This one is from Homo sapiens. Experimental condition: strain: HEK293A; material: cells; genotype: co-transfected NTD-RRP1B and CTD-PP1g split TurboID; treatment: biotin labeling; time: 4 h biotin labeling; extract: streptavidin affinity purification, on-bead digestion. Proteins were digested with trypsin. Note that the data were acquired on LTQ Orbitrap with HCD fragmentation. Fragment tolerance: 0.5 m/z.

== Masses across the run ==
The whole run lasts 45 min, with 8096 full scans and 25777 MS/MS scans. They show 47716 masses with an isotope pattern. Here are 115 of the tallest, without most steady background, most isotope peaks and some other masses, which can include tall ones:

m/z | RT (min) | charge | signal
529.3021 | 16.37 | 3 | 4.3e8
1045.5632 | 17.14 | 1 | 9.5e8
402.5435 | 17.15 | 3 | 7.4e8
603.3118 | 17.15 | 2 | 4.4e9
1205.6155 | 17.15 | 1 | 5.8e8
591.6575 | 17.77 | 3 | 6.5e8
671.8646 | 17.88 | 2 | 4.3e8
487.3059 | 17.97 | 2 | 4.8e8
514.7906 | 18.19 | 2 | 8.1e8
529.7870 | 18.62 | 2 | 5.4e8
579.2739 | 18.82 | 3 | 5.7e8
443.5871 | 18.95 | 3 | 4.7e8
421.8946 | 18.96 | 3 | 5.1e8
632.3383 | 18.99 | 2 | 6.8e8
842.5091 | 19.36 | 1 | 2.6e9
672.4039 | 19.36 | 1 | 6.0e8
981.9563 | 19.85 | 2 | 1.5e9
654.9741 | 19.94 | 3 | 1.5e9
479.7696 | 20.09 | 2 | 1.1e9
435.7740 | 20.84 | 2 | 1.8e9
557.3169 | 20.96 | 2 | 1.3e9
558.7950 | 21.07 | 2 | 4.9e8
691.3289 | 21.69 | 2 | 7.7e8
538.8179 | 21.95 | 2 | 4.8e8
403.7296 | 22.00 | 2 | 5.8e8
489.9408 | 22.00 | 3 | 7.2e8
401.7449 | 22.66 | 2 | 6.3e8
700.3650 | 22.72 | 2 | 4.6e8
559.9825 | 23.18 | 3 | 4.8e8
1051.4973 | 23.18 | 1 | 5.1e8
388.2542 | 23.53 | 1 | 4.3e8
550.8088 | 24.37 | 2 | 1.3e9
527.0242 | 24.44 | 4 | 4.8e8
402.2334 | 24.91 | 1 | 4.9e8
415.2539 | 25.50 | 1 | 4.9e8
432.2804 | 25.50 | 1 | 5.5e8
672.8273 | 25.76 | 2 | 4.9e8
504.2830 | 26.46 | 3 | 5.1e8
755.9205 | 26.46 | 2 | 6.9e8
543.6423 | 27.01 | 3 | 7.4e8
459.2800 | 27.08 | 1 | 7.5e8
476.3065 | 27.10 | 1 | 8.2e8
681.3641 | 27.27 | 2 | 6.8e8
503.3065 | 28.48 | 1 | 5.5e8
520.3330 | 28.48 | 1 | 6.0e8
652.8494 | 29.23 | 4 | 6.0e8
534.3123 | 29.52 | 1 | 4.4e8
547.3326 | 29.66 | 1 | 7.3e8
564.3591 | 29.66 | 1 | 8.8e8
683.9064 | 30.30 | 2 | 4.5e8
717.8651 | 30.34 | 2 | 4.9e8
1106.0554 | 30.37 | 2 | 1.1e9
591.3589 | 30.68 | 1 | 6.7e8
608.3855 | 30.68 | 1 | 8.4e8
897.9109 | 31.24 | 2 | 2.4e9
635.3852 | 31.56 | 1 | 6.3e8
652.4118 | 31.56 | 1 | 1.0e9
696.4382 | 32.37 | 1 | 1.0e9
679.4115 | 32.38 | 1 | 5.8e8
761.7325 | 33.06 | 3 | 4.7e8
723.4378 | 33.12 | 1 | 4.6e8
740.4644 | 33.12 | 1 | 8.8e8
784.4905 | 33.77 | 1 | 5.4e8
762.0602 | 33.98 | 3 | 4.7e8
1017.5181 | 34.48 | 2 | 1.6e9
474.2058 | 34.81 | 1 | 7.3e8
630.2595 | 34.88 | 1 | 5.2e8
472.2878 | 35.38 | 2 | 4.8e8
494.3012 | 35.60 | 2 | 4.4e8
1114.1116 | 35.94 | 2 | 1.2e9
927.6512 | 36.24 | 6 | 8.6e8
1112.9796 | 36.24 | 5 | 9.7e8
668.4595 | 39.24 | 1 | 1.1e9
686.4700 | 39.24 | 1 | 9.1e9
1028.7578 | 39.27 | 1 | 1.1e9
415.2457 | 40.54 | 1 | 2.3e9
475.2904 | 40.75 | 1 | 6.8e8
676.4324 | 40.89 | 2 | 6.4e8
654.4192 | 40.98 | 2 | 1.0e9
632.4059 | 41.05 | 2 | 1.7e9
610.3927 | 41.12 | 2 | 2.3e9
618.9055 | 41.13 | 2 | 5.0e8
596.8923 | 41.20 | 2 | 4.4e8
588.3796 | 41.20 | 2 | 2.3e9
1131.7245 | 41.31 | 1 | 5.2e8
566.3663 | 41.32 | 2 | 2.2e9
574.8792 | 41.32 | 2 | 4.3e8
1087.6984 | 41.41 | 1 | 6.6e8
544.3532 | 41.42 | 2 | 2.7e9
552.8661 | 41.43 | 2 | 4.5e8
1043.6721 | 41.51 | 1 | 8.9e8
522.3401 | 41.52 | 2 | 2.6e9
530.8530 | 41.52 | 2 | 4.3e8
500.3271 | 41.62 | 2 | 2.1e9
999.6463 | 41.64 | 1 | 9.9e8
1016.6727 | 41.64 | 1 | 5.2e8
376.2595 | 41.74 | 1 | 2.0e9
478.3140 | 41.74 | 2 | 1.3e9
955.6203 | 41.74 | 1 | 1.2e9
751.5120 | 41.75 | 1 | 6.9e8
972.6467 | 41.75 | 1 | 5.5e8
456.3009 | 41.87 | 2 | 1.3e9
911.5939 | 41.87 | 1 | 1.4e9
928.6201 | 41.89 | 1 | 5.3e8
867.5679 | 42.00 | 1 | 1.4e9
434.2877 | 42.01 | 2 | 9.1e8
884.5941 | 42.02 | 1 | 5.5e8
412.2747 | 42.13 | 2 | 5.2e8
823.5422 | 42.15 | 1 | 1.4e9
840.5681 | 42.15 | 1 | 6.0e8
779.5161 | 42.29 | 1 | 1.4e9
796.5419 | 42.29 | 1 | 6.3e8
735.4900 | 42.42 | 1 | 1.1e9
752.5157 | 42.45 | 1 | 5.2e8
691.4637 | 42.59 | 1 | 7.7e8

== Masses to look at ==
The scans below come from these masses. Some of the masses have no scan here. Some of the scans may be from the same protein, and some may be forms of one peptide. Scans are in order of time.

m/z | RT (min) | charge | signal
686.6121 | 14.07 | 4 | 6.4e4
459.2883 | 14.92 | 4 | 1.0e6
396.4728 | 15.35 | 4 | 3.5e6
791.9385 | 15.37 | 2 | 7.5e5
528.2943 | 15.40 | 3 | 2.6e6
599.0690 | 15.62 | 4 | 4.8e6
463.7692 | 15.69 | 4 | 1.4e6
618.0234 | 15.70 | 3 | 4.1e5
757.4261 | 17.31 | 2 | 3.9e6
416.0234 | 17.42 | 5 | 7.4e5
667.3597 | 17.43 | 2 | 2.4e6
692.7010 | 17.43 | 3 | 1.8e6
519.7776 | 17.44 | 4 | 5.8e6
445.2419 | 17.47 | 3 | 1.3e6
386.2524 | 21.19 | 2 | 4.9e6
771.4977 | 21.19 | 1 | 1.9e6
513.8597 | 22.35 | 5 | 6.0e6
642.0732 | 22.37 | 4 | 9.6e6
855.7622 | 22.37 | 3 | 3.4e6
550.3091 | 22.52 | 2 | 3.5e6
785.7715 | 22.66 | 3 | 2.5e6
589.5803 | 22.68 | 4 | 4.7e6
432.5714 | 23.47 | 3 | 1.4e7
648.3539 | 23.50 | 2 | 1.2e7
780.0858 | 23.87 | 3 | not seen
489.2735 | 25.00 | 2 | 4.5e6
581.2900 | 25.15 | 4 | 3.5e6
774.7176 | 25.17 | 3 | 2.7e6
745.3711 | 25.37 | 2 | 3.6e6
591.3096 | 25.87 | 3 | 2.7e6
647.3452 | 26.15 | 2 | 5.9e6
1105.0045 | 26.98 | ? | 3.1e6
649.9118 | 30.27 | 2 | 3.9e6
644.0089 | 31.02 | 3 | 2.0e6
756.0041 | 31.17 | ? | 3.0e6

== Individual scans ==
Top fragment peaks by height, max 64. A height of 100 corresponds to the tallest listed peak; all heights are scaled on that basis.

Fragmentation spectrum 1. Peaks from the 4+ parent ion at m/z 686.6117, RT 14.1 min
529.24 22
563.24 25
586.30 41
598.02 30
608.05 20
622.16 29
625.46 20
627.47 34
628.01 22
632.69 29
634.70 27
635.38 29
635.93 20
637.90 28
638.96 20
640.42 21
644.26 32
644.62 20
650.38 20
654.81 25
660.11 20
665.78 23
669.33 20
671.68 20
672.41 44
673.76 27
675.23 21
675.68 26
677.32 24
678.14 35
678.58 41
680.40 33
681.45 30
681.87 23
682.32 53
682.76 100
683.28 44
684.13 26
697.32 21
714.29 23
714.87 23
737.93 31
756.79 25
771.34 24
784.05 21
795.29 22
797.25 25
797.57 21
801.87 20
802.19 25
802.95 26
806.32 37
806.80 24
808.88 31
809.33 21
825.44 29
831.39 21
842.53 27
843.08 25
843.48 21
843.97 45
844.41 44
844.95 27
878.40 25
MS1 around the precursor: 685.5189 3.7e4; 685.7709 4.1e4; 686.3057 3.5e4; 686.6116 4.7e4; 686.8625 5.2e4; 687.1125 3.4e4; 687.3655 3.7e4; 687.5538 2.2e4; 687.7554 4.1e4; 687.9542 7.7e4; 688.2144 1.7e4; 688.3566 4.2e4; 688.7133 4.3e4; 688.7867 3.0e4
Leading candidate: ESGRPIKPPRKDLPDSQQQHQSSK (fairly high, 90%)
Ion assignments:
586.30	y5+
714.29	y6+ +Q
842.53	y7+ +Q
640.42	b6+
737.93	b13++
843.97	b15++ +PD
682.32	prec-H2O++++

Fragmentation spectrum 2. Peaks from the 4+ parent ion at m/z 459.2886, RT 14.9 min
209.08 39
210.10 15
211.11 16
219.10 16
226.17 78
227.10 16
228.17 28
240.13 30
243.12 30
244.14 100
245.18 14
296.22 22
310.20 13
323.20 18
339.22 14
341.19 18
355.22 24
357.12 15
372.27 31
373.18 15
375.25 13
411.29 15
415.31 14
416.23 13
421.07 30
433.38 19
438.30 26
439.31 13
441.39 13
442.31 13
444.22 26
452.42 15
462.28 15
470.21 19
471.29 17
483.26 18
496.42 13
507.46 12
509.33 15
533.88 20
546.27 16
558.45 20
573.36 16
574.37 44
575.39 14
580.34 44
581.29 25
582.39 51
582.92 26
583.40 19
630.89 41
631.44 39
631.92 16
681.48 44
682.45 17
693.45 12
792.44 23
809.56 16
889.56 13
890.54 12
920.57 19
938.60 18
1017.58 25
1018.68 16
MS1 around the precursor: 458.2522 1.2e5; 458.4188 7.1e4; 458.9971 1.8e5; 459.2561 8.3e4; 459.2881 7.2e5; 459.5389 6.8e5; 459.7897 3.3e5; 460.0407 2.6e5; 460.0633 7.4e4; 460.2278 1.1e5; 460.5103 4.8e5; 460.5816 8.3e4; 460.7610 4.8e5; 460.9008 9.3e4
Leading candidate: NKAFIPPKEKPIVKPK (high, 99%)
Ion assignments:
244.14	y2+ +PK
372.27	y3+ +K
471.29	y4+ +V
681.48	y6+ +PI
341.19	y6++
809.56	y7+ +K
938.60	y8+ +E
533.88	y9++ +K
582.39	y10++ +P
630.89	y11++ +P
243.12	b2+ +NK
574.37	b5+ +AFI
355.22	y3-NH3+
296.22	b3-H2O+
444.22	b4-NH3+
226.17	y2-H2O+ or b2-NH3+
575.39	b5+ M+1

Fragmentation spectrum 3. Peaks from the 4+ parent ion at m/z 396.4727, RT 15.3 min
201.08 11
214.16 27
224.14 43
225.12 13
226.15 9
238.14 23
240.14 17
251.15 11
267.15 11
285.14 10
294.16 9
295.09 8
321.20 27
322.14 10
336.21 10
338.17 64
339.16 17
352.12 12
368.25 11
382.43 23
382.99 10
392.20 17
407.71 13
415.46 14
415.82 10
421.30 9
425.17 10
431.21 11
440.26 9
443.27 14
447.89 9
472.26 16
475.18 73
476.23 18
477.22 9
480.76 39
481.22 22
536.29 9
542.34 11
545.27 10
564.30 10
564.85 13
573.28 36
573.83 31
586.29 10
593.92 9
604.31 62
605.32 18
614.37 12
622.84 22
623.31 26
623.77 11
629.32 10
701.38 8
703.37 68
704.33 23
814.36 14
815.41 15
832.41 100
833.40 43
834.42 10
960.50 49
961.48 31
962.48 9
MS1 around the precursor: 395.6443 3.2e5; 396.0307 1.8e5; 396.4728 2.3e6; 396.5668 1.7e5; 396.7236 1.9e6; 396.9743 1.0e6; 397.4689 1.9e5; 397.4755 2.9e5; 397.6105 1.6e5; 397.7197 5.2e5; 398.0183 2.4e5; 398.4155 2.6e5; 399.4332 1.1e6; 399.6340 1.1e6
Leading candidate: QLPVGKKEVEHYR (high, 99%)
Ion assignments:
338.17	y2+ +YR
475.18	y3+ +H
238.14	y3++
604.31	y4+ +E
703.37	y5+ +V
832.41	y6+ +E
960.50	y7+ +K
480.76	y7++
545.27	y8++ +K
573.28	y9++ +G
622.84	y10++ +V
586.29	y4-H2O+
815.41	y6-NH3+
224.14	b2-H2O+
214.16	a2+
392.20	prec-H2O++++
476.23	y3+ M+1
605.32	y4+ M+1
704.33	y5+ M+1
833.40	y6+ M+1
961.48	y7+ M+1

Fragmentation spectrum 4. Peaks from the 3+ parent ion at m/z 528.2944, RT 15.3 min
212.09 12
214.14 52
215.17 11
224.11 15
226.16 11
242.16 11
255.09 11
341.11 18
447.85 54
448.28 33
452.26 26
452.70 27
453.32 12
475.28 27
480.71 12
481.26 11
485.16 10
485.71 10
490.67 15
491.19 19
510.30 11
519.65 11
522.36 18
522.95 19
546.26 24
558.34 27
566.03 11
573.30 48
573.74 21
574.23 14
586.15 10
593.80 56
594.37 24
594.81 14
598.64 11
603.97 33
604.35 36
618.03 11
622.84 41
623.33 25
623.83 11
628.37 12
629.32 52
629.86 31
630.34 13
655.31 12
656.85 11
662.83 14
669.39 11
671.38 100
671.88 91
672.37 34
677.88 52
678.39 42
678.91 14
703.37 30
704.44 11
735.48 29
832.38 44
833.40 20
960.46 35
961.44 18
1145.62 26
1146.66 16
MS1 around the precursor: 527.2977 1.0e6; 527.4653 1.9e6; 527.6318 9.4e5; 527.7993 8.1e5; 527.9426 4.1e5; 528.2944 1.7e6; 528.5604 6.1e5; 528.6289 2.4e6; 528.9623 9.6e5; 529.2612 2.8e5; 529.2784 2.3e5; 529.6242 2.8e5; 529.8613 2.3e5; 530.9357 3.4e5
Same neutral mass as scan 3, in a different charge state and at about the same time. Recurring here: that scan's y3+, y4+, y5+, y6+, y7+, y7++, y9++ and y10++.
Leading candidate: QLPVGKKEVEHYR (high, 99%)
Ion assignments:
475.28	y3+ +HYR
604.35	y4+ +E
703.37	y5+ +V
832.38	y6+ +E
960.46	y7+ +K
480.71	y7++
1145.62	y9+ +GK
573.30	y9++
622.84	y10++ +V
671.38	y11++ +P
448.28	y11+++
242.16	b2+ +QL
224.11	b2-H2O+
214.14	a2+
522.36	prec-H2O+++
704.44	y5+ M+1
833.40	y6+ M+1
961.44	y7+ M+1
1146.66	y9+ M+1

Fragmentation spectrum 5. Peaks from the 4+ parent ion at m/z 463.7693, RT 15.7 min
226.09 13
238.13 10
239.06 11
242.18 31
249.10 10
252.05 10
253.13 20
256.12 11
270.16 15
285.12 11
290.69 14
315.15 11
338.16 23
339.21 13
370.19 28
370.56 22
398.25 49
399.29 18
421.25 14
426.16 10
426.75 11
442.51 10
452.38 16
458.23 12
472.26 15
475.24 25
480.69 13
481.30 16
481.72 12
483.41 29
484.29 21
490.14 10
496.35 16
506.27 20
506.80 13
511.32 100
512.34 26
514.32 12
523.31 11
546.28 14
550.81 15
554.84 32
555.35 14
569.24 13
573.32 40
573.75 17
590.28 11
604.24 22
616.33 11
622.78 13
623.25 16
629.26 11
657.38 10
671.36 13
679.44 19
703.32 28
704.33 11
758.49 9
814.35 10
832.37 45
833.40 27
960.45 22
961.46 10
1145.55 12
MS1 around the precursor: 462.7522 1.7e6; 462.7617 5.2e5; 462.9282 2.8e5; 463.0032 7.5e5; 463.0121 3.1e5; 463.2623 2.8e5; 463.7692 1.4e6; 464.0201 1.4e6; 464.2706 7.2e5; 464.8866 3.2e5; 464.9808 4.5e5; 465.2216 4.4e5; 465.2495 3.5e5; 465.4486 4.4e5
Against scan 3, the neutral mass is about 269.19 Da heavier. Recurring here: that scan's y3++, y4+, y5+, y6+, y7+, y7++, y9++ and y10++.
Leading candidate: IRQLPVGKKEVEHYR (high, 99%)
Ion assignments:
338.16	y2+ +YR
475.24	y3+ +H
238.13	y3++
604.24	y4+ +E
703.32	y5+ +V
832.37	y6+ +E
960.45	y7+ +K
480.69	y7++
1145.55	y9+ +GK
573.32	y9++
622.78	y10++ +V
671.36	y11++ +P
270.16	b2+ +IR
398.25	b3+ +Q
511.32	b4+ +L
256.12	b4++
458.23	y3-NH3+
814.35	y6-H2O+
253.13	b2-NH3+
242.18	a2+
370.19	a3+
679.44	a6+
399.29	b3+ M+1
512.34	b4+ M+1
704.33	y5+ M+1
833.40	y6+ M+1
961.46	y7+ M+1

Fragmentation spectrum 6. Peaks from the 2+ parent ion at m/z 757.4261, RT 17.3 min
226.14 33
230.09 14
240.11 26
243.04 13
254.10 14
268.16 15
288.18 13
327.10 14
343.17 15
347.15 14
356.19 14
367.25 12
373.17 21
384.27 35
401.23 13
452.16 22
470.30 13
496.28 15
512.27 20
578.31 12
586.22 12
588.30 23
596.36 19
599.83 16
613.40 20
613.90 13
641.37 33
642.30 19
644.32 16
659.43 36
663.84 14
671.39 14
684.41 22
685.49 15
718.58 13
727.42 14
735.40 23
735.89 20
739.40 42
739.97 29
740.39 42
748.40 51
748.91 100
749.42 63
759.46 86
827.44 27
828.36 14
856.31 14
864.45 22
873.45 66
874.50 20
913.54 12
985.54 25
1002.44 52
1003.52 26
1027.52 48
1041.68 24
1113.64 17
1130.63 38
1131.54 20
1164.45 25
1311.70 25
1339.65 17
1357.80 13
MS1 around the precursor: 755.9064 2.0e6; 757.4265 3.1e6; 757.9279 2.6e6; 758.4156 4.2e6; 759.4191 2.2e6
Leading candidate: GLGRKEN(deam)GITQALR (very low, 30%) or none of these (medium, 70%)
Ion assignments:
288.18	y2+ +LR
588.30	y5+ +TQA
873.45	y8+ +N(deam)GI
1002.44	y9+ +E
1130.63	y10+ +K
384.27	b4+
512.27	b5+ +K
641.37	b6+ +E
1027.52	b10+
578.31	b11++ +Q
613.90	b12++ +A
1339.65	b13+ +L
684.41	y6-NH3+
367.25	b4-NH3+
739.40	b7-NH3+
356.19	a4+
613.40	a6+
1311.70	a13+
748.40	prec-H2O++
874.50	y8+ M+1
1003.52	y9+ M+1
1131.54	y10+ M+1

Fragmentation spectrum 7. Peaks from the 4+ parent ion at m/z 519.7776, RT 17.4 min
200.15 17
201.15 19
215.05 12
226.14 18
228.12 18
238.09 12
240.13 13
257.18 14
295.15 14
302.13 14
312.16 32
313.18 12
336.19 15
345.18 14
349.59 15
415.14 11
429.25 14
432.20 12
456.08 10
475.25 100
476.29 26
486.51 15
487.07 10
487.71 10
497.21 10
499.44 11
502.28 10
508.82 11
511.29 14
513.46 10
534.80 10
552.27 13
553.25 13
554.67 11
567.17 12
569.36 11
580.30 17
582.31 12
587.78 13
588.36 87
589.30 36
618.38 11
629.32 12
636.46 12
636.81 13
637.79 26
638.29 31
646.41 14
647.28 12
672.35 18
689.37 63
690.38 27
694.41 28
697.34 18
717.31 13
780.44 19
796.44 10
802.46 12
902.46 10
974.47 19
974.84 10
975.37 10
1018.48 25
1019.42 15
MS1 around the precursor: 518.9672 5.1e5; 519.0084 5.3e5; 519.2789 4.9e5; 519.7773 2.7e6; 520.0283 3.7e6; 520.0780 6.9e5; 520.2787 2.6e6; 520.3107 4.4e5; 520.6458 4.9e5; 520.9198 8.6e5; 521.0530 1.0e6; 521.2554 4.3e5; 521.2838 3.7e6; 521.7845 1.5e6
Leading candidate: KKPKAEGYAEGDLTLYHR (high, 99%)
Ion assignments:
312.16	y2+ +HR
475.25	y3+ +Y
238.09	y3++
588.36	y4+ +L
689.37	y5+ +T
345.18	y5++
802.46	y6+ +L
974.47	y8+ +GD
587.78	y10++ +AE
257.18	b2+ +KK
902.46	b8+
580.30	b11++ +AEG
638.29	b12++ +D
694.41	b13++ +L
672.35	y5-NH3+
240.13	b2-NH3+
336.19	b3-H2O+
295.15	y2-NH3+ or y4++
552.27	y9++ or b10++
476.29	y3+ M+1
589.30	y4+ M+1
690.38	y5+ M+1

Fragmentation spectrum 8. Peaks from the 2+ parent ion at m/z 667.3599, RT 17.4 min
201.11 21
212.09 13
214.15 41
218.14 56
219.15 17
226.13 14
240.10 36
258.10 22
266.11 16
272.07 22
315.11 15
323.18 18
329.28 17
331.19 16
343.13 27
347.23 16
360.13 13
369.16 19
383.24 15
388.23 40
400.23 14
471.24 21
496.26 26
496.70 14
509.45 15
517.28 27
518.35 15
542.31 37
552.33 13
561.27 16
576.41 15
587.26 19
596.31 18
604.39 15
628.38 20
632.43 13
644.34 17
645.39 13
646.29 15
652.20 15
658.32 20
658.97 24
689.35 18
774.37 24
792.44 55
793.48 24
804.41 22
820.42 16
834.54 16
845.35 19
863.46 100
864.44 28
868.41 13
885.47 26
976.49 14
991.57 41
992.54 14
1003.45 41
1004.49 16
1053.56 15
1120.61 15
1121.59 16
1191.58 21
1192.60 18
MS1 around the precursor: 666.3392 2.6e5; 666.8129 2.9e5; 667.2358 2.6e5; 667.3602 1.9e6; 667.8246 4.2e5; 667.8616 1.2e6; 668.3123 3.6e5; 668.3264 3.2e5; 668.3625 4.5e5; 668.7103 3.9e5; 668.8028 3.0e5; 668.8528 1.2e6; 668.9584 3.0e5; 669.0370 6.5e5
Leading candidate: AAAEKAFQEGIAK (high, 99%)
Ion assignments:
218.14	y2+ +AK
331.19	y3+ +I
388.23	y4+ +G
517.28	y5+ +E
645.39	y6+ +Q
323.18	y6++
792.44	y7+ +F
863.46	y8+ +A
991.57	y9+ +K
496.26	y9++
1120.61	y10+ +E
1191.58	y11+ +A
596.31	y11++
214.15	b3+ +AAA
343.13	b4+ +E
471.24	b5+ +K
542.31	b6+ +A
689.35	b7+ +F
1003.45	b10+ +QEG
201.11	y2-NH3+
774.37	y7-H2O+
315.11	a4+
658.32	prec-H2O++
793.48	y7+ M+1
864.44	y8+ M+1
992.54	y9+ M+1
1004.49	b10+ M+1
1192.60	y11+ M+1

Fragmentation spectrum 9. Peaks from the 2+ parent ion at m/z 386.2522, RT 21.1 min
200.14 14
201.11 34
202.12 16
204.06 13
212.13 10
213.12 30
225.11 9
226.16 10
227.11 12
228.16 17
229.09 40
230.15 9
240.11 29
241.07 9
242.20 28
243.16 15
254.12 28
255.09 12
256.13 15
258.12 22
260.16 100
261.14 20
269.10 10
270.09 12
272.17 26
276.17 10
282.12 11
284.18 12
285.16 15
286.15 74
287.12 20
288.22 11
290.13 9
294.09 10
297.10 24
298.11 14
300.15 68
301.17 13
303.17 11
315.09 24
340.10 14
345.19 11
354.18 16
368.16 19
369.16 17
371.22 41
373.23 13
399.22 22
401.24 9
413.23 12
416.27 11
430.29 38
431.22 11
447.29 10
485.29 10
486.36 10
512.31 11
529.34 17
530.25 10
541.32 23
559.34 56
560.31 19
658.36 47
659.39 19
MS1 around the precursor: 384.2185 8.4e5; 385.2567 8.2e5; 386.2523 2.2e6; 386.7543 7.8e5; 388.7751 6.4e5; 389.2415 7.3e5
Leading candidate: IVEGILK (fairly high, 85%) or none of these (very low, 15%)
Ion assignments:
260.16	y2+ +LK
373.23	y3+ +I
430.29	y4+ +G
559.34	y5+ +E
658.36	y6+ +V
213.12	b2+ +IV
399.22	b4+ +EG
512.31	b5+ +I
242.20	y2-H2O+
541.32	y5-H2O+
431.22	y4+ M+1
560.31	y5+ M+1
659.39	y6+ M+1

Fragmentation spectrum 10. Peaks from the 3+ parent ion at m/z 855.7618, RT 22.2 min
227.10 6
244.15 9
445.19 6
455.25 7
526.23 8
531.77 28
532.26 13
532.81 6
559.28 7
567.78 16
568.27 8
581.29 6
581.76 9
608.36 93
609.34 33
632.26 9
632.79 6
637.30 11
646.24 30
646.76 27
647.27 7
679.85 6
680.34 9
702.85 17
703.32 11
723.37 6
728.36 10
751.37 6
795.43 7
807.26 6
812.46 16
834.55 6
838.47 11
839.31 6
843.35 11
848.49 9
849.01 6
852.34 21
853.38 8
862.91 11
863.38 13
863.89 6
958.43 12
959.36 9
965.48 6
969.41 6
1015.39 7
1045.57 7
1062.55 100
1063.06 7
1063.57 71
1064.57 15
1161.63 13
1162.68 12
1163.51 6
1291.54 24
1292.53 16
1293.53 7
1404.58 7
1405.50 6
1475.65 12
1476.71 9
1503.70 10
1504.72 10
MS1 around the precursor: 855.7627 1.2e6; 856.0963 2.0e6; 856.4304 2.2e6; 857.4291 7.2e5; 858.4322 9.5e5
Leading candidate: SRGPKSDDDGFEIVPIEDPAKHR (high, 99%)
Ion assignments:
608.36	y5+
723.37	y6+ +D
852.34	y7+ +E
965.48	y8+ +I
1062.55	y9+ +P
531.77	y9++
1161.63	y10+ +V
581.29	y10++
244.15	b2+ +SR
526.23	b5+ +GPK
728.36	b7+ +SD
843.35	b8+ +D
958.43	b9+ +D
1015.39	b10+ +G
581.76	b11++ +F
1291.54	b12+ +E
646.24	b12++
1404.58	b13+ +I
703.32	b13++
1503.70	b14+ +V
834.55	y7-H2O+
1045.57	y9-NH3+
795.43	y14-H2O++
227.10	b2-NH3+
637.30	b12-H2O++
848.49	b16-H2O++
609.34	y5+ M+1
853.38	y7+ M+1
1292.53	b12+ M+1
1405.50	b13+ M+1
1504.72	b14+ M+1

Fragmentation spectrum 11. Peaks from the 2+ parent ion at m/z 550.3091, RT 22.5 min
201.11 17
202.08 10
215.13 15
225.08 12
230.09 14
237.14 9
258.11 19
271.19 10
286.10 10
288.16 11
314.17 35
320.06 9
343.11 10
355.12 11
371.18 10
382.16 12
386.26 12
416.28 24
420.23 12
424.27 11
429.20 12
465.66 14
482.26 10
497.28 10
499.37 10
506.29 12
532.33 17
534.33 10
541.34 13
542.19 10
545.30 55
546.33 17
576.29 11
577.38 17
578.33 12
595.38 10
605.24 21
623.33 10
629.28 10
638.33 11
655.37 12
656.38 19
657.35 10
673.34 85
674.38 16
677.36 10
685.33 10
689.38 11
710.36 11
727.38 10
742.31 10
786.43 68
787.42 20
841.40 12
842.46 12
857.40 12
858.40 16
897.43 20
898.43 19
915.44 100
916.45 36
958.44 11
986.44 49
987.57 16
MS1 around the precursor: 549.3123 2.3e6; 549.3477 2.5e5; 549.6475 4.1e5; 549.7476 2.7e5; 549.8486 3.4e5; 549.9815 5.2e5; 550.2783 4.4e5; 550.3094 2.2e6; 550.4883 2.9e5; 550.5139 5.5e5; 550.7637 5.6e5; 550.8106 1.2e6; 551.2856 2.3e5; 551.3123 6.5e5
Leading candidate: LAELQEQLR (high, 99%)
Ion assignments:
288.16	y2+ +LR
416.28	y3+ +Q
545.30	y4+ +E
673.34	y5+ +Q
786.43	y6+ +L
915.44	y7+ +E
986.44	y8+ +A
314.17	b3+ +LAE
271.19	y2-NH3+
655.37	y5-H2O+
286.10	a3+
541.34	prec-H2O++
546.33	y4+ M+1
674.38	y5+ M+1
787.42	y6+ M+1
916.45	y7+ M+1
987.57	y8+ M+1

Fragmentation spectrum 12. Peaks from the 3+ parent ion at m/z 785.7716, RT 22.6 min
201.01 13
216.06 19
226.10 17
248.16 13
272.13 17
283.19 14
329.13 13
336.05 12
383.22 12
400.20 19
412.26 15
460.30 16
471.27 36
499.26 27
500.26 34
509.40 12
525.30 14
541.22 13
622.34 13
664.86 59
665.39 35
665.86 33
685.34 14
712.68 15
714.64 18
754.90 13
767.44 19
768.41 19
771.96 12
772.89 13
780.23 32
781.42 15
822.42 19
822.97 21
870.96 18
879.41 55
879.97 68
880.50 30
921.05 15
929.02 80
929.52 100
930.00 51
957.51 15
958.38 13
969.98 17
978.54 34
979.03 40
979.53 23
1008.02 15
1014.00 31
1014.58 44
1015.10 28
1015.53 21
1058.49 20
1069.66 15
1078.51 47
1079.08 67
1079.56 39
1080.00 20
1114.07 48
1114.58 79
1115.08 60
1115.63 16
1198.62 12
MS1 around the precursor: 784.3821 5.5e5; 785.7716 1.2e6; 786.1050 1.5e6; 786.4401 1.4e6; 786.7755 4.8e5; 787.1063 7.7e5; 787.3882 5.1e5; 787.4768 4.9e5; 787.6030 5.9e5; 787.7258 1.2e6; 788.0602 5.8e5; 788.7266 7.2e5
Leading candidate: KAEAVVNTVDISEREKVAQLR (high, 99%)
Ion assignments:
714.64	y6+
500.26	y8++ +RE
664.86	y11++ +ISE
771.96	y13++ +VD
822.42	y14++ +T
879.97	y15++ +N
929.02	y16++ +V
979.03	y17++ +V
1014.00	y18++ +A
1079.08	y19++ +E
1114.58	y20++ +A
329.13	b3+ +KAE
400.20	b4+ +A
499.26	b5+ +V
383.22	b4-NH3+

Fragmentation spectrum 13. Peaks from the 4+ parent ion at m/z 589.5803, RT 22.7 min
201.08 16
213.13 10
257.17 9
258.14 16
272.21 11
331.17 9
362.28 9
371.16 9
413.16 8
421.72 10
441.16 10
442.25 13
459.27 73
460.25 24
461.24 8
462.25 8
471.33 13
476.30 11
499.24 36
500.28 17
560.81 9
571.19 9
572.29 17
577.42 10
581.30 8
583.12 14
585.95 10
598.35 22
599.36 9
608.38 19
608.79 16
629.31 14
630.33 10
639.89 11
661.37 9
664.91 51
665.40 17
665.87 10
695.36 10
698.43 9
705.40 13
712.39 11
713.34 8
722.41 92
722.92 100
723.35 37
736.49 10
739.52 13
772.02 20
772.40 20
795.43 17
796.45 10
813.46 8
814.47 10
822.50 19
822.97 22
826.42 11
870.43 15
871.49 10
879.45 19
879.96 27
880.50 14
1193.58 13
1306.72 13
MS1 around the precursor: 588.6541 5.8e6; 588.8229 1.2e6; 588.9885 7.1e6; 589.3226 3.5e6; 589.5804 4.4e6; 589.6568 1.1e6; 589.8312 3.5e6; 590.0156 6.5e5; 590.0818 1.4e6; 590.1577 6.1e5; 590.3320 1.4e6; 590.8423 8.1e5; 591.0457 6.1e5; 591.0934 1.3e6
The same neutral mass as scan 12, in a different charge state and at about the same time. Recurring here: scan 12's b5+, y11++, y13++, y14++ and y15++.
Leading candidate: KAEAVVNTVDISEREKVAQLR (high, 99%)
Ion assignments:
608.38	y10++
664.91	y11++ +I
722.41	y12++ +D
772.40	y13++ +V
822.50	y14++ +T
879.96	y15++ +N
499.24	b5+
598.35	b6+ +V
712.39	b7+ +N
813.46	b8+ +T
571.19	b11++ +VDI
826.42	y7-NH3+
695.36	b7-NH3+
795.43	b8-H2O+
471.33	a5+
599.36	b6+ M+1

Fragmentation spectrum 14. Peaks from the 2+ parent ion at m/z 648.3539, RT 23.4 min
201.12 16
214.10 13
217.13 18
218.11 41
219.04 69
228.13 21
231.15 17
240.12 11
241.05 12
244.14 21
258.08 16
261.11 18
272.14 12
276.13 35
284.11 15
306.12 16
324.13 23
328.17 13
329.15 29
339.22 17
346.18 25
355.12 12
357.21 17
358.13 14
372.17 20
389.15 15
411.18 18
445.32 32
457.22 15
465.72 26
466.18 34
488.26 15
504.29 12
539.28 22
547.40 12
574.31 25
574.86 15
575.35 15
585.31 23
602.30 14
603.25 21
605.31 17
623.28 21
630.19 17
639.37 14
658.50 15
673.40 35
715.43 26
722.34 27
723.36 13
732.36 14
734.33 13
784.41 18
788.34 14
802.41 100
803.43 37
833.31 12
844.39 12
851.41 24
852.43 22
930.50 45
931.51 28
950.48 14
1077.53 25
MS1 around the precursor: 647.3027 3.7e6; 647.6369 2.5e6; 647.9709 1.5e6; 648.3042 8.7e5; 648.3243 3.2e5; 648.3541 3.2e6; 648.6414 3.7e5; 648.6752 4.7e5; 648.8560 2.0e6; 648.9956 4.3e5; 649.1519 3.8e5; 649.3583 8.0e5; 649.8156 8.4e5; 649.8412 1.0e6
Leading candidate: FAFKEVEVQAK (high, 99%)
Ion assignments:
218.11	y2+ +AK
346.18	y3+ +Q
445.32	y4+ +V
574.31	y5+ +E
673.40	y6+ +V
802.41	y7+ +E
930.50	y8+ +K
465.72	y8++
1077.53	y9+ +F
539.28	y9++
574.86	y10++ +A
219.04	b2+ +FA
623.28	b5+ +FKE
722.34	b6+ +V
851.41	b7+ +E
950.48	b8+ +V
329.15	y3-NH3+
784.41	y7-H2O+
605.31	b5-H2O+
833.31	b7-H2O+
201.12	b2-H2O+ or y2-NH3+
639.37	prec-H2O++
723.36	b6+ M+1
803.43	y7+ M+1
931.51	y8+ M+1

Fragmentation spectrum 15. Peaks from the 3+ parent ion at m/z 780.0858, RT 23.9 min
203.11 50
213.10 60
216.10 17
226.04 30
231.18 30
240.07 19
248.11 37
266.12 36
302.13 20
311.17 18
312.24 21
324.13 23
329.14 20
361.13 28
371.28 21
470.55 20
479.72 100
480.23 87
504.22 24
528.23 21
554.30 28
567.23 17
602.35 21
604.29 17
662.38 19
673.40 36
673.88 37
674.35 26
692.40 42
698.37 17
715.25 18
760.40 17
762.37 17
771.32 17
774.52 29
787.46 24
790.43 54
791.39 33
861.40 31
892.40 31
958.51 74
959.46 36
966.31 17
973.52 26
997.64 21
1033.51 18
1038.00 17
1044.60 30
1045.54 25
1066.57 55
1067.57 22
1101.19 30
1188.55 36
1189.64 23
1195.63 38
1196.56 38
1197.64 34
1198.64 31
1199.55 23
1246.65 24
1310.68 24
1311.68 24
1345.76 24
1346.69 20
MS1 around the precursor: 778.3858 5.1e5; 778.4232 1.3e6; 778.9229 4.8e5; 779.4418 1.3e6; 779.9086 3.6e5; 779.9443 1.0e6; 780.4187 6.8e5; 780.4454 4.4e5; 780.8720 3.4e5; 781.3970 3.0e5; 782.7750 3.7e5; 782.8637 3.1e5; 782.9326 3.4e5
Leading candidate: HKTTIFTDAKESSTVFELKR (fairly high, 90%)
Ion assignments:
692.40	y5+
892.40	y7+ +TV
1066.57	y9+ +SS
1195.63	y10+ +E
662.38	y11++ +K
698.37	y12++ +A
504.22	y13+++ +D
1101.19	y19++
266.12	b2+ +HK
528.23	y4-NH3+
248.11	b2-H2O+
1067.57	y9+ M+1

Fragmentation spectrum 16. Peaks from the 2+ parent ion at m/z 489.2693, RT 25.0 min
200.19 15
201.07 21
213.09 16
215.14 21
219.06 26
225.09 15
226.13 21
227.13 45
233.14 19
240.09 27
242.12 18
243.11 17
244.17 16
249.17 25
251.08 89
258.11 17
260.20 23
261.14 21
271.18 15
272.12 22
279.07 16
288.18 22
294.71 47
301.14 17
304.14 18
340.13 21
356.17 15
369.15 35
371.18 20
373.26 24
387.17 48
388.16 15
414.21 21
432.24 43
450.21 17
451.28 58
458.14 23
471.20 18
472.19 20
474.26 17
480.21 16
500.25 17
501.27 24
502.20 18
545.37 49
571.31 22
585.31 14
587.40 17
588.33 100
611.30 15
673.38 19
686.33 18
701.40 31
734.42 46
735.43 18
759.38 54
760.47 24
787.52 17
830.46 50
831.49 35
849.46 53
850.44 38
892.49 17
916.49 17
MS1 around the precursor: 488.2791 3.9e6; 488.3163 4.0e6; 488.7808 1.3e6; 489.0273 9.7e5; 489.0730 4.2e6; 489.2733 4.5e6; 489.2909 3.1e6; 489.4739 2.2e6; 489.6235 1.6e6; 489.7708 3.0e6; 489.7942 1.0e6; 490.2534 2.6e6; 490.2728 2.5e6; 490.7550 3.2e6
Leading candidate: FAEEQLLK (fairly high, 90%)
Ion assignments:
260.20	y2+ +LK
373.26	y3+ +L
501.27	y4+ +Q
251.08	y4++
759.38	y6+ +EE
830.46	y7+ +A
219.06	b2+ +FA
201.07	b2-H2O+
480.21	prec-H2O++
760.47	y6+ M+1

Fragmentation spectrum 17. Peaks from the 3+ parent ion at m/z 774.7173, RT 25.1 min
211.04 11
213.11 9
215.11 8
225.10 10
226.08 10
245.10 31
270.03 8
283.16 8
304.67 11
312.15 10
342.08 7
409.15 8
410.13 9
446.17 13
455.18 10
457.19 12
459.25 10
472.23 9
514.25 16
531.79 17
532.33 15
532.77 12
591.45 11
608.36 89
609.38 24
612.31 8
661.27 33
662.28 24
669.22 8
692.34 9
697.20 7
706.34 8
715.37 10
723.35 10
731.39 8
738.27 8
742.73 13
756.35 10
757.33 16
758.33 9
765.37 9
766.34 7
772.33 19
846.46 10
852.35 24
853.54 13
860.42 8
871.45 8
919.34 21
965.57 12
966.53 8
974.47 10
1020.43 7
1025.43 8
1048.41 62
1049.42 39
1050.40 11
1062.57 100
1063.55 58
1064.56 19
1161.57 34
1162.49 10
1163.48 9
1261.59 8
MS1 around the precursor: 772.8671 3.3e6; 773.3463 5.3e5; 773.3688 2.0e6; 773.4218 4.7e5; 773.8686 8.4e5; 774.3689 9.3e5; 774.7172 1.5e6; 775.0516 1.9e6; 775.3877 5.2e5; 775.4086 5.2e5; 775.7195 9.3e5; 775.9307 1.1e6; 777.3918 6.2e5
Against scan 10, the neutral mass is about 243.13 Da lighter. Recurring here: scan 10's y5+, y6+, y7+, y8+, y9+ and y9++. Moved by the same mass: scan 10's b5+ to 283.16 (b3+ here), b9+ to 715.37 (b7+ here), b10+ to 772.33 (b8+ here), b12+ to 1048.41 (b10+ here).
Leading candidate: GPKSDDDGFEIVPIEDPAKHR (high, 99%)
Ion assignments:
312.15	y2+ +HR
608.36	y5+ +PAK
304.67	y5++
723.35	y6+ +D
852.35	y7+ +E
965.57	y8+ +I
1062.57	y9+ +P
531.79	y9++
283.16	b3+ +GPK
715.37	b7+
772.33	b8+ +G
919.34	b9+ +F
1048.41	b10+ +E
706.34	y6-NH3+
697.20	b7-H2O+
457.19	a5+
1161.57	y10+ or b11+
609.38	y5+ M+1
853.54	y7+ M+1
966.53	y8+ M+1
1049.42	b10+ M+1
1063.55	y9+ M+1

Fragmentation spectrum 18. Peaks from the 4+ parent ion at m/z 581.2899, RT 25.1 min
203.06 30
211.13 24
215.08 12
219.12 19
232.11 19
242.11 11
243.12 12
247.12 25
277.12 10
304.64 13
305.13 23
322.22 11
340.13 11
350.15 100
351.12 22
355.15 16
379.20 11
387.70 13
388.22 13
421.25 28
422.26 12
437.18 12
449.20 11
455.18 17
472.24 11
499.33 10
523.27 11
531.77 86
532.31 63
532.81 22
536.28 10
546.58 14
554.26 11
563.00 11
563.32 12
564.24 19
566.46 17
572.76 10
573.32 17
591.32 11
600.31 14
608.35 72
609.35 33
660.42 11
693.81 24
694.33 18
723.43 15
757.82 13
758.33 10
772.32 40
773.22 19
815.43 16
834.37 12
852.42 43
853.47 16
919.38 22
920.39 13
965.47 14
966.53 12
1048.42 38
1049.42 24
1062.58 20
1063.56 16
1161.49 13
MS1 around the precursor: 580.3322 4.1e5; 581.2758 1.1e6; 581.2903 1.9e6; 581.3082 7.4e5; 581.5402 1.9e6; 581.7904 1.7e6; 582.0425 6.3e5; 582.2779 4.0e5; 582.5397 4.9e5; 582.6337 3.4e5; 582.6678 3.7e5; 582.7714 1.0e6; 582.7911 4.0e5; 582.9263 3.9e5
The same neutral mass as scan 17, in a different charge state and at about the same time. Recurring here: scan 17's b10+, y5+, y5++, y6+, y7+, y8+, y9+ and y9++.
Leading candidate: GPKSDDDGFEIVPIEDPAKHR (high, 99%)
Ion assignments:
608.35	y5+
304.64	y5++
723.43	y6+ +D
852.42	y7+ +E
965.47	y8+ +I
1062.58	y9+ +P
531.77	y9++
243.12	b5++
600.31	b6+ +D
772.32	b8+ +DG
919.38	b9+ +F
1048.42	b10+ +E
1161.49	b11+ +I
591.32	y5-NH3+
609.35	y5+ M+1
773.22	b8+ M+1
853.47	y7+ M+1
920.39	b9+ M+1
1049.42	b10+ M+1
1063.56	y9+ M+1

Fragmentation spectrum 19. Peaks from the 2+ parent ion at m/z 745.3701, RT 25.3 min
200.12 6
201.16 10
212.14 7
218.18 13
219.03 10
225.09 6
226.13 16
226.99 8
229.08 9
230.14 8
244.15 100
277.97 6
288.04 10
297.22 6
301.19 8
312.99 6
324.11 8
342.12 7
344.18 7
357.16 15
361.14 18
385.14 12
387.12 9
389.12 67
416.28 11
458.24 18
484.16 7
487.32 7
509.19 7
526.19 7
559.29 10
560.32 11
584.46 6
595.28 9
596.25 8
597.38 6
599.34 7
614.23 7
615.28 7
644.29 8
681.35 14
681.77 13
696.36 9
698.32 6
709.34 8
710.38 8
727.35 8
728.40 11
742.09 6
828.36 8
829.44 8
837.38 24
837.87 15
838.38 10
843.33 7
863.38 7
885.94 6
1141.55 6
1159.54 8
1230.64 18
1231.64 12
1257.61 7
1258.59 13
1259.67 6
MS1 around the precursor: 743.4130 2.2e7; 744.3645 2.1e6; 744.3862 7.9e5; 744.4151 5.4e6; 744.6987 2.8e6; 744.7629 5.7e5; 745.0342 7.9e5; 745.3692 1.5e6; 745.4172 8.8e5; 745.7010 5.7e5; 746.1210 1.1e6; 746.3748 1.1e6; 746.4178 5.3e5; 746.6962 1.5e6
Leading candidate: unidentified

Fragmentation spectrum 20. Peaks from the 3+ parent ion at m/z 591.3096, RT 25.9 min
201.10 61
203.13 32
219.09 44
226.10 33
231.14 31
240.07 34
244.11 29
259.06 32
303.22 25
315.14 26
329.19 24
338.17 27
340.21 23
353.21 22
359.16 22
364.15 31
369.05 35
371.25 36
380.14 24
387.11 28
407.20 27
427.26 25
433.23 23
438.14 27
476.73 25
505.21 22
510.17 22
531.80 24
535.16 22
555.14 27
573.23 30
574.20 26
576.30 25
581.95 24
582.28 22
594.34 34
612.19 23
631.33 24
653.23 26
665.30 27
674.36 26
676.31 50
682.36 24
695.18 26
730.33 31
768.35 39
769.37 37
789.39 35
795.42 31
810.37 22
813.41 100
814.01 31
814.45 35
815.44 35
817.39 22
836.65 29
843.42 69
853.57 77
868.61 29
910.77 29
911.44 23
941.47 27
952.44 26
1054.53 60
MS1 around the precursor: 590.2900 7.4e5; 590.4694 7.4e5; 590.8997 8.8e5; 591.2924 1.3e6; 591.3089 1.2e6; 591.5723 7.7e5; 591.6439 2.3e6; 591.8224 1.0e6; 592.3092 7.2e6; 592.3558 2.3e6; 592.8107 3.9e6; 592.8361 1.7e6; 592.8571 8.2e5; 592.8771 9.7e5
Leading candidate: FAEEQLLKHGWTQGK (high, 99%)
Ion assignments:
433.23	y4+
676.31	y6+ +GW
941.47	y8+ +KH
1054.53	y9+ +L
219.09	b2+ +FA
201.10	b2-H2O+
407.20	y7++ or b7-H2O++
813.41	y7+ or b14++

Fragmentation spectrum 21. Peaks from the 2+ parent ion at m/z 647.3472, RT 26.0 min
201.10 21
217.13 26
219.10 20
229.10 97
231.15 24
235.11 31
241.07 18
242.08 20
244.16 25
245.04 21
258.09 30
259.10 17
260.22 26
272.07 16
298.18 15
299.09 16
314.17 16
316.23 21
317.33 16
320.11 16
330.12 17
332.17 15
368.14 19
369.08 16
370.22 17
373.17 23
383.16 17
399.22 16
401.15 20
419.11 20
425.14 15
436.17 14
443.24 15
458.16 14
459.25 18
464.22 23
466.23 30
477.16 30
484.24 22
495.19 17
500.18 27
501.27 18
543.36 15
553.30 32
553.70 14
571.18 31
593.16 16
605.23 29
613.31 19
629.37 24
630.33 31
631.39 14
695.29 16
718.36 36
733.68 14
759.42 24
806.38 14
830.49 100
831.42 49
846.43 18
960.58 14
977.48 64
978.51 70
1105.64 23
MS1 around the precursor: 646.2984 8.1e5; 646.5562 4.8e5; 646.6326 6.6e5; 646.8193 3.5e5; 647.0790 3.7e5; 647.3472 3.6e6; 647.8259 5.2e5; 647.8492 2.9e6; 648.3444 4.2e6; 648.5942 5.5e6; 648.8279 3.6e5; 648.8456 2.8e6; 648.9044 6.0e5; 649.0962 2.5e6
Relative to scan 16, this peptide measures about 316.16 Da heavier. Shared peaks include scan 16's y2+, y3+, y6+ and y7+.
Leading candidate: GMKFAEEQLLK (high, 99%)
Ion assignments:
260.22	y2+ +LK
373.17	y3+ +L
630.33	y5+ +EQ
759.42	y6+ +E
830.49	y7+ +A
977.48	y8+ +F
1105.64	y9+ +K
553.30	y9++
464.22	b4+
613.31	y5-NH3+
299.09	b3-H2O+
436.17	a4+
631.39	y5+ M+1
831.42	y7+ M+1

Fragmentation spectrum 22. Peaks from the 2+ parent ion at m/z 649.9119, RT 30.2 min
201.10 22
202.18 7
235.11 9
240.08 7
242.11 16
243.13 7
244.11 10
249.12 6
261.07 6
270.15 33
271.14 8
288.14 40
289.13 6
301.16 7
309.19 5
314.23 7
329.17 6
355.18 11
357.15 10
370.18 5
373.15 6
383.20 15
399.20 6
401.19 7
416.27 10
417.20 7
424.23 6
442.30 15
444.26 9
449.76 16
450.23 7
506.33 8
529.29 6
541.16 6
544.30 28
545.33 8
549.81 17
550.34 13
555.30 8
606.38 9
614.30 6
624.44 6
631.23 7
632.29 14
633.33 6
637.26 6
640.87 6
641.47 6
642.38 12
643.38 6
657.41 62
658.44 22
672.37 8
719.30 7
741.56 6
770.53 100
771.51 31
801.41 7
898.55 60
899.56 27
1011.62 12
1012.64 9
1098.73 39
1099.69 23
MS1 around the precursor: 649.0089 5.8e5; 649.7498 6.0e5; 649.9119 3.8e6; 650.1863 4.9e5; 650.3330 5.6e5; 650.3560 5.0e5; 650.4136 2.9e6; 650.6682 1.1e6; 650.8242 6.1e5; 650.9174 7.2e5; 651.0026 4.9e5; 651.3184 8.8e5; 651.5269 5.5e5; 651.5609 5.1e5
Leading candidate: SLSLKLIQQLR (high, 99%)
Ion assignments:
416.27	y3+ +QLR
544.30	y4+ +Q
657.41	y5+ +I
329.17	y5++
770.53	y6+ +L
898.55	y7+ +K
449.76	y7++
1098.73	y9+ +SL
549.81	y9++
606.38	y10++ +L
201.10	b2+ +SL
401.19	b4+ +SL
529.29	b5+ +K
642.38	b6+ +L
442.30	b8++ +IQ
399.20	y3-NH3+
383.20	b4-H2O+
624.44	b6-H2O+
373.15	a4+
270.15	b3-H2O+ or y2-H2O+
288.14	y2+ or b3+
506.33	y8++ or b9++
1011.62	y8+ or b9+
640.87	prec-H2O++
545.33	y4+ M+1
643.38	b6+ M+1
658.44	y5+ M+1
771.51	y6+ M+1
899.56	y7+ M+1
1099.69	y9+ M+1

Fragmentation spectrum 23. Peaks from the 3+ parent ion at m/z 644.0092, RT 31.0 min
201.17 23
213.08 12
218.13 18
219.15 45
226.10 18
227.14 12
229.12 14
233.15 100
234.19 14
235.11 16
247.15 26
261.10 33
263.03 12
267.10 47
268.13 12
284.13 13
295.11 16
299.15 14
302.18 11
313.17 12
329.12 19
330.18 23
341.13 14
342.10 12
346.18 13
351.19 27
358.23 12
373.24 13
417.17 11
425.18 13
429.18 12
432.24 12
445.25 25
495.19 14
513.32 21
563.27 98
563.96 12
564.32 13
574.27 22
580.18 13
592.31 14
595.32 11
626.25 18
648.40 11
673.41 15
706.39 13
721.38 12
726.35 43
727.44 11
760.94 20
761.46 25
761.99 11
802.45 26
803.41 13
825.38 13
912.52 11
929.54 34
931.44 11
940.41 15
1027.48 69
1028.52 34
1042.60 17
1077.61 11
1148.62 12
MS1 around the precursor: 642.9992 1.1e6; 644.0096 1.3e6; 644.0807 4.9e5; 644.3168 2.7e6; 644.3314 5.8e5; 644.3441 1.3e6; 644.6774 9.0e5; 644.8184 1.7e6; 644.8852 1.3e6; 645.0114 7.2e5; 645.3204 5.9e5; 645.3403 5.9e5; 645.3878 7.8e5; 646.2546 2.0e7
Compared with scan 14, the neutral mass is about 634.31 Da heavier. Shared peaks include that scan's y2+, y3+, y4+, y5+, y6+, y7+ and y9+.
Leading candidate: FFDPKFAFKEVEVQAK (high, 99%)
Ion assignments:
218.13	y2+ +AK
346.18	y3+ +Q
445.25	y4+ +V
574.27	y5+ +E
673.41	y6+ +V
802.45	y7+ +E
1077.61	y9+ +FK
1148.62	y10+ +A
648.40	y11++ +F
760.94	y13++ +PK
295.11	b2+ +FF
329.12	y3-NH3+
267.10	a2+
803.41	y7+ M+1

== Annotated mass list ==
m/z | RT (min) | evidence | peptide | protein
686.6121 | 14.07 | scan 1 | ESGRPIKPPRKDLPDSQQQHQSSK | BRD2
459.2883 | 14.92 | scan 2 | NKAFIPPKEKPIVKPK | KRR1
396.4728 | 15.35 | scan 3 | QLPVGKKEVEHYR | FTSJ3
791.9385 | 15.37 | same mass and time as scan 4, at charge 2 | QLPVGKKEVEHYR | FTSJ3
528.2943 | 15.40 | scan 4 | QLPVGKKEVEHYR | FTSJ3
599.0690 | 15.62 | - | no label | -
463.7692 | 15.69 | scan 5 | IRQLPVGKKEVEHYR | FTSJ3
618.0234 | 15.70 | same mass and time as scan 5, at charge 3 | IRQLPVGKKEVEHYR | FTSJ3
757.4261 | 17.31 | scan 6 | GLGRKEN(deam)GITQALR (only a guess) | GPATCH4, if the peptide is right
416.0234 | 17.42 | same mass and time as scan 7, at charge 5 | KKPKAEGYAEGDLTLYHR | FTSJ3
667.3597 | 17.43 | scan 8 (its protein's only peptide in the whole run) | AAAEKAFQEGIAK | BAZ1B (rests on one peptide)
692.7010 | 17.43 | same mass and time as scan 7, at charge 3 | KKPKAEGYAEGDLTLYHR | FTSJ3
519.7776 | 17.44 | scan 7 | KKPKAEGYAEGDLTLYHR | FTSJ3
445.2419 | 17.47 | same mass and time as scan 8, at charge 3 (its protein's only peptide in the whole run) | AAAEKAFQEGIAK | BAZ1B (rests on one peptide)
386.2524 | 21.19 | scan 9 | IVEGILK | ELOB
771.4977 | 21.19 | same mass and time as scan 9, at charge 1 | IVEGILK | ELOB
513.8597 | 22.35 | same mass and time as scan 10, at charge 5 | SRGPKSDDDGFEIVPIEDPAKHR | FTSJ3
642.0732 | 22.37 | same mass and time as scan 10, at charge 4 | SRGPKSDDDGFEIVPIEDPAKHR | FTSJ3
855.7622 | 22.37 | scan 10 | SRGPKSDDDGFEIVPIEDPAKHR | FTSJ3
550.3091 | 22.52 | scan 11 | LAELQEQLR | BRD2
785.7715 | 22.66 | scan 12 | KAEAVVNTVDISEREKVAQLR | FTSJ3
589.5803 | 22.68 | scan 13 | KAEAVVNTVDISEREKVAQLR | FTSJ3
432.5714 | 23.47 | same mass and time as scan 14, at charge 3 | FAFKEVEVQAK | FTSJ3
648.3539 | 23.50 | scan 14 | FAFKEVEVQAK | FTSJ3
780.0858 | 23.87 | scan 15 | HKTTIFTDAKESSTVFELKR | ELOB
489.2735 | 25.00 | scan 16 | FAEEQLLK | GPATCH4
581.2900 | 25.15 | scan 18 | GPKSDDDGFEIVPIEDPAKHR | FTSJ3
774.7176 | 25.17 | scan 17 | GPKSDDDGFEIVPIEDPAKHR | FTSJ3
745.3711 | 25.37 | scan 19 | no label | -
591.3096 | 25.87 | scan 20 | FAEEQLLKHGWTQGK | GPATCH4
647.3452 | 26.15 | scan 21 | GMKFAEEQLLK | GPATCH4
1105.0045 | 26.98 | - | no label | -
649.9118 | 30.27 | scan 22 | SLSLKLIQQLR | NAT10
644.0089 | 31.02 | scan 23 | FFDPKFAFKEVEVQAK | FTSJ3
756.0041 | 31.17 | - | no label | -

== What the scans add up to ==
- Scans 1 and 11: 2 peptides of Bromodomain-containing protein 2 (BRD2, P25440). These scans cover residues 319-342 and 520-528 of its 801 residues.
- Scans 3, 4, 5, 7, 10, 12, 13, 14, 17, 18 and 23: 8 peptides of pre-rRNA 2'-O-ribose RNA methyltransferase FTSJ3 (FTSJ3, Q8IY81). These scans cover residues 210-225, 234-251, 639-661, 714-728 and 763-783 of its 847 residues.
- Scans 9 and 15: 2 peptides of Elongin-B (ELOB, Q15370). These scans cover residues 10-36 of its 118 residues.
- Scans 16, 20 and 21: 3 peptides of G patch domain-containing protein 4 (GPATCH4, Q5T3I0). These scans cover residues 11-28 of its 446 residues. Scan 6 may belong here too.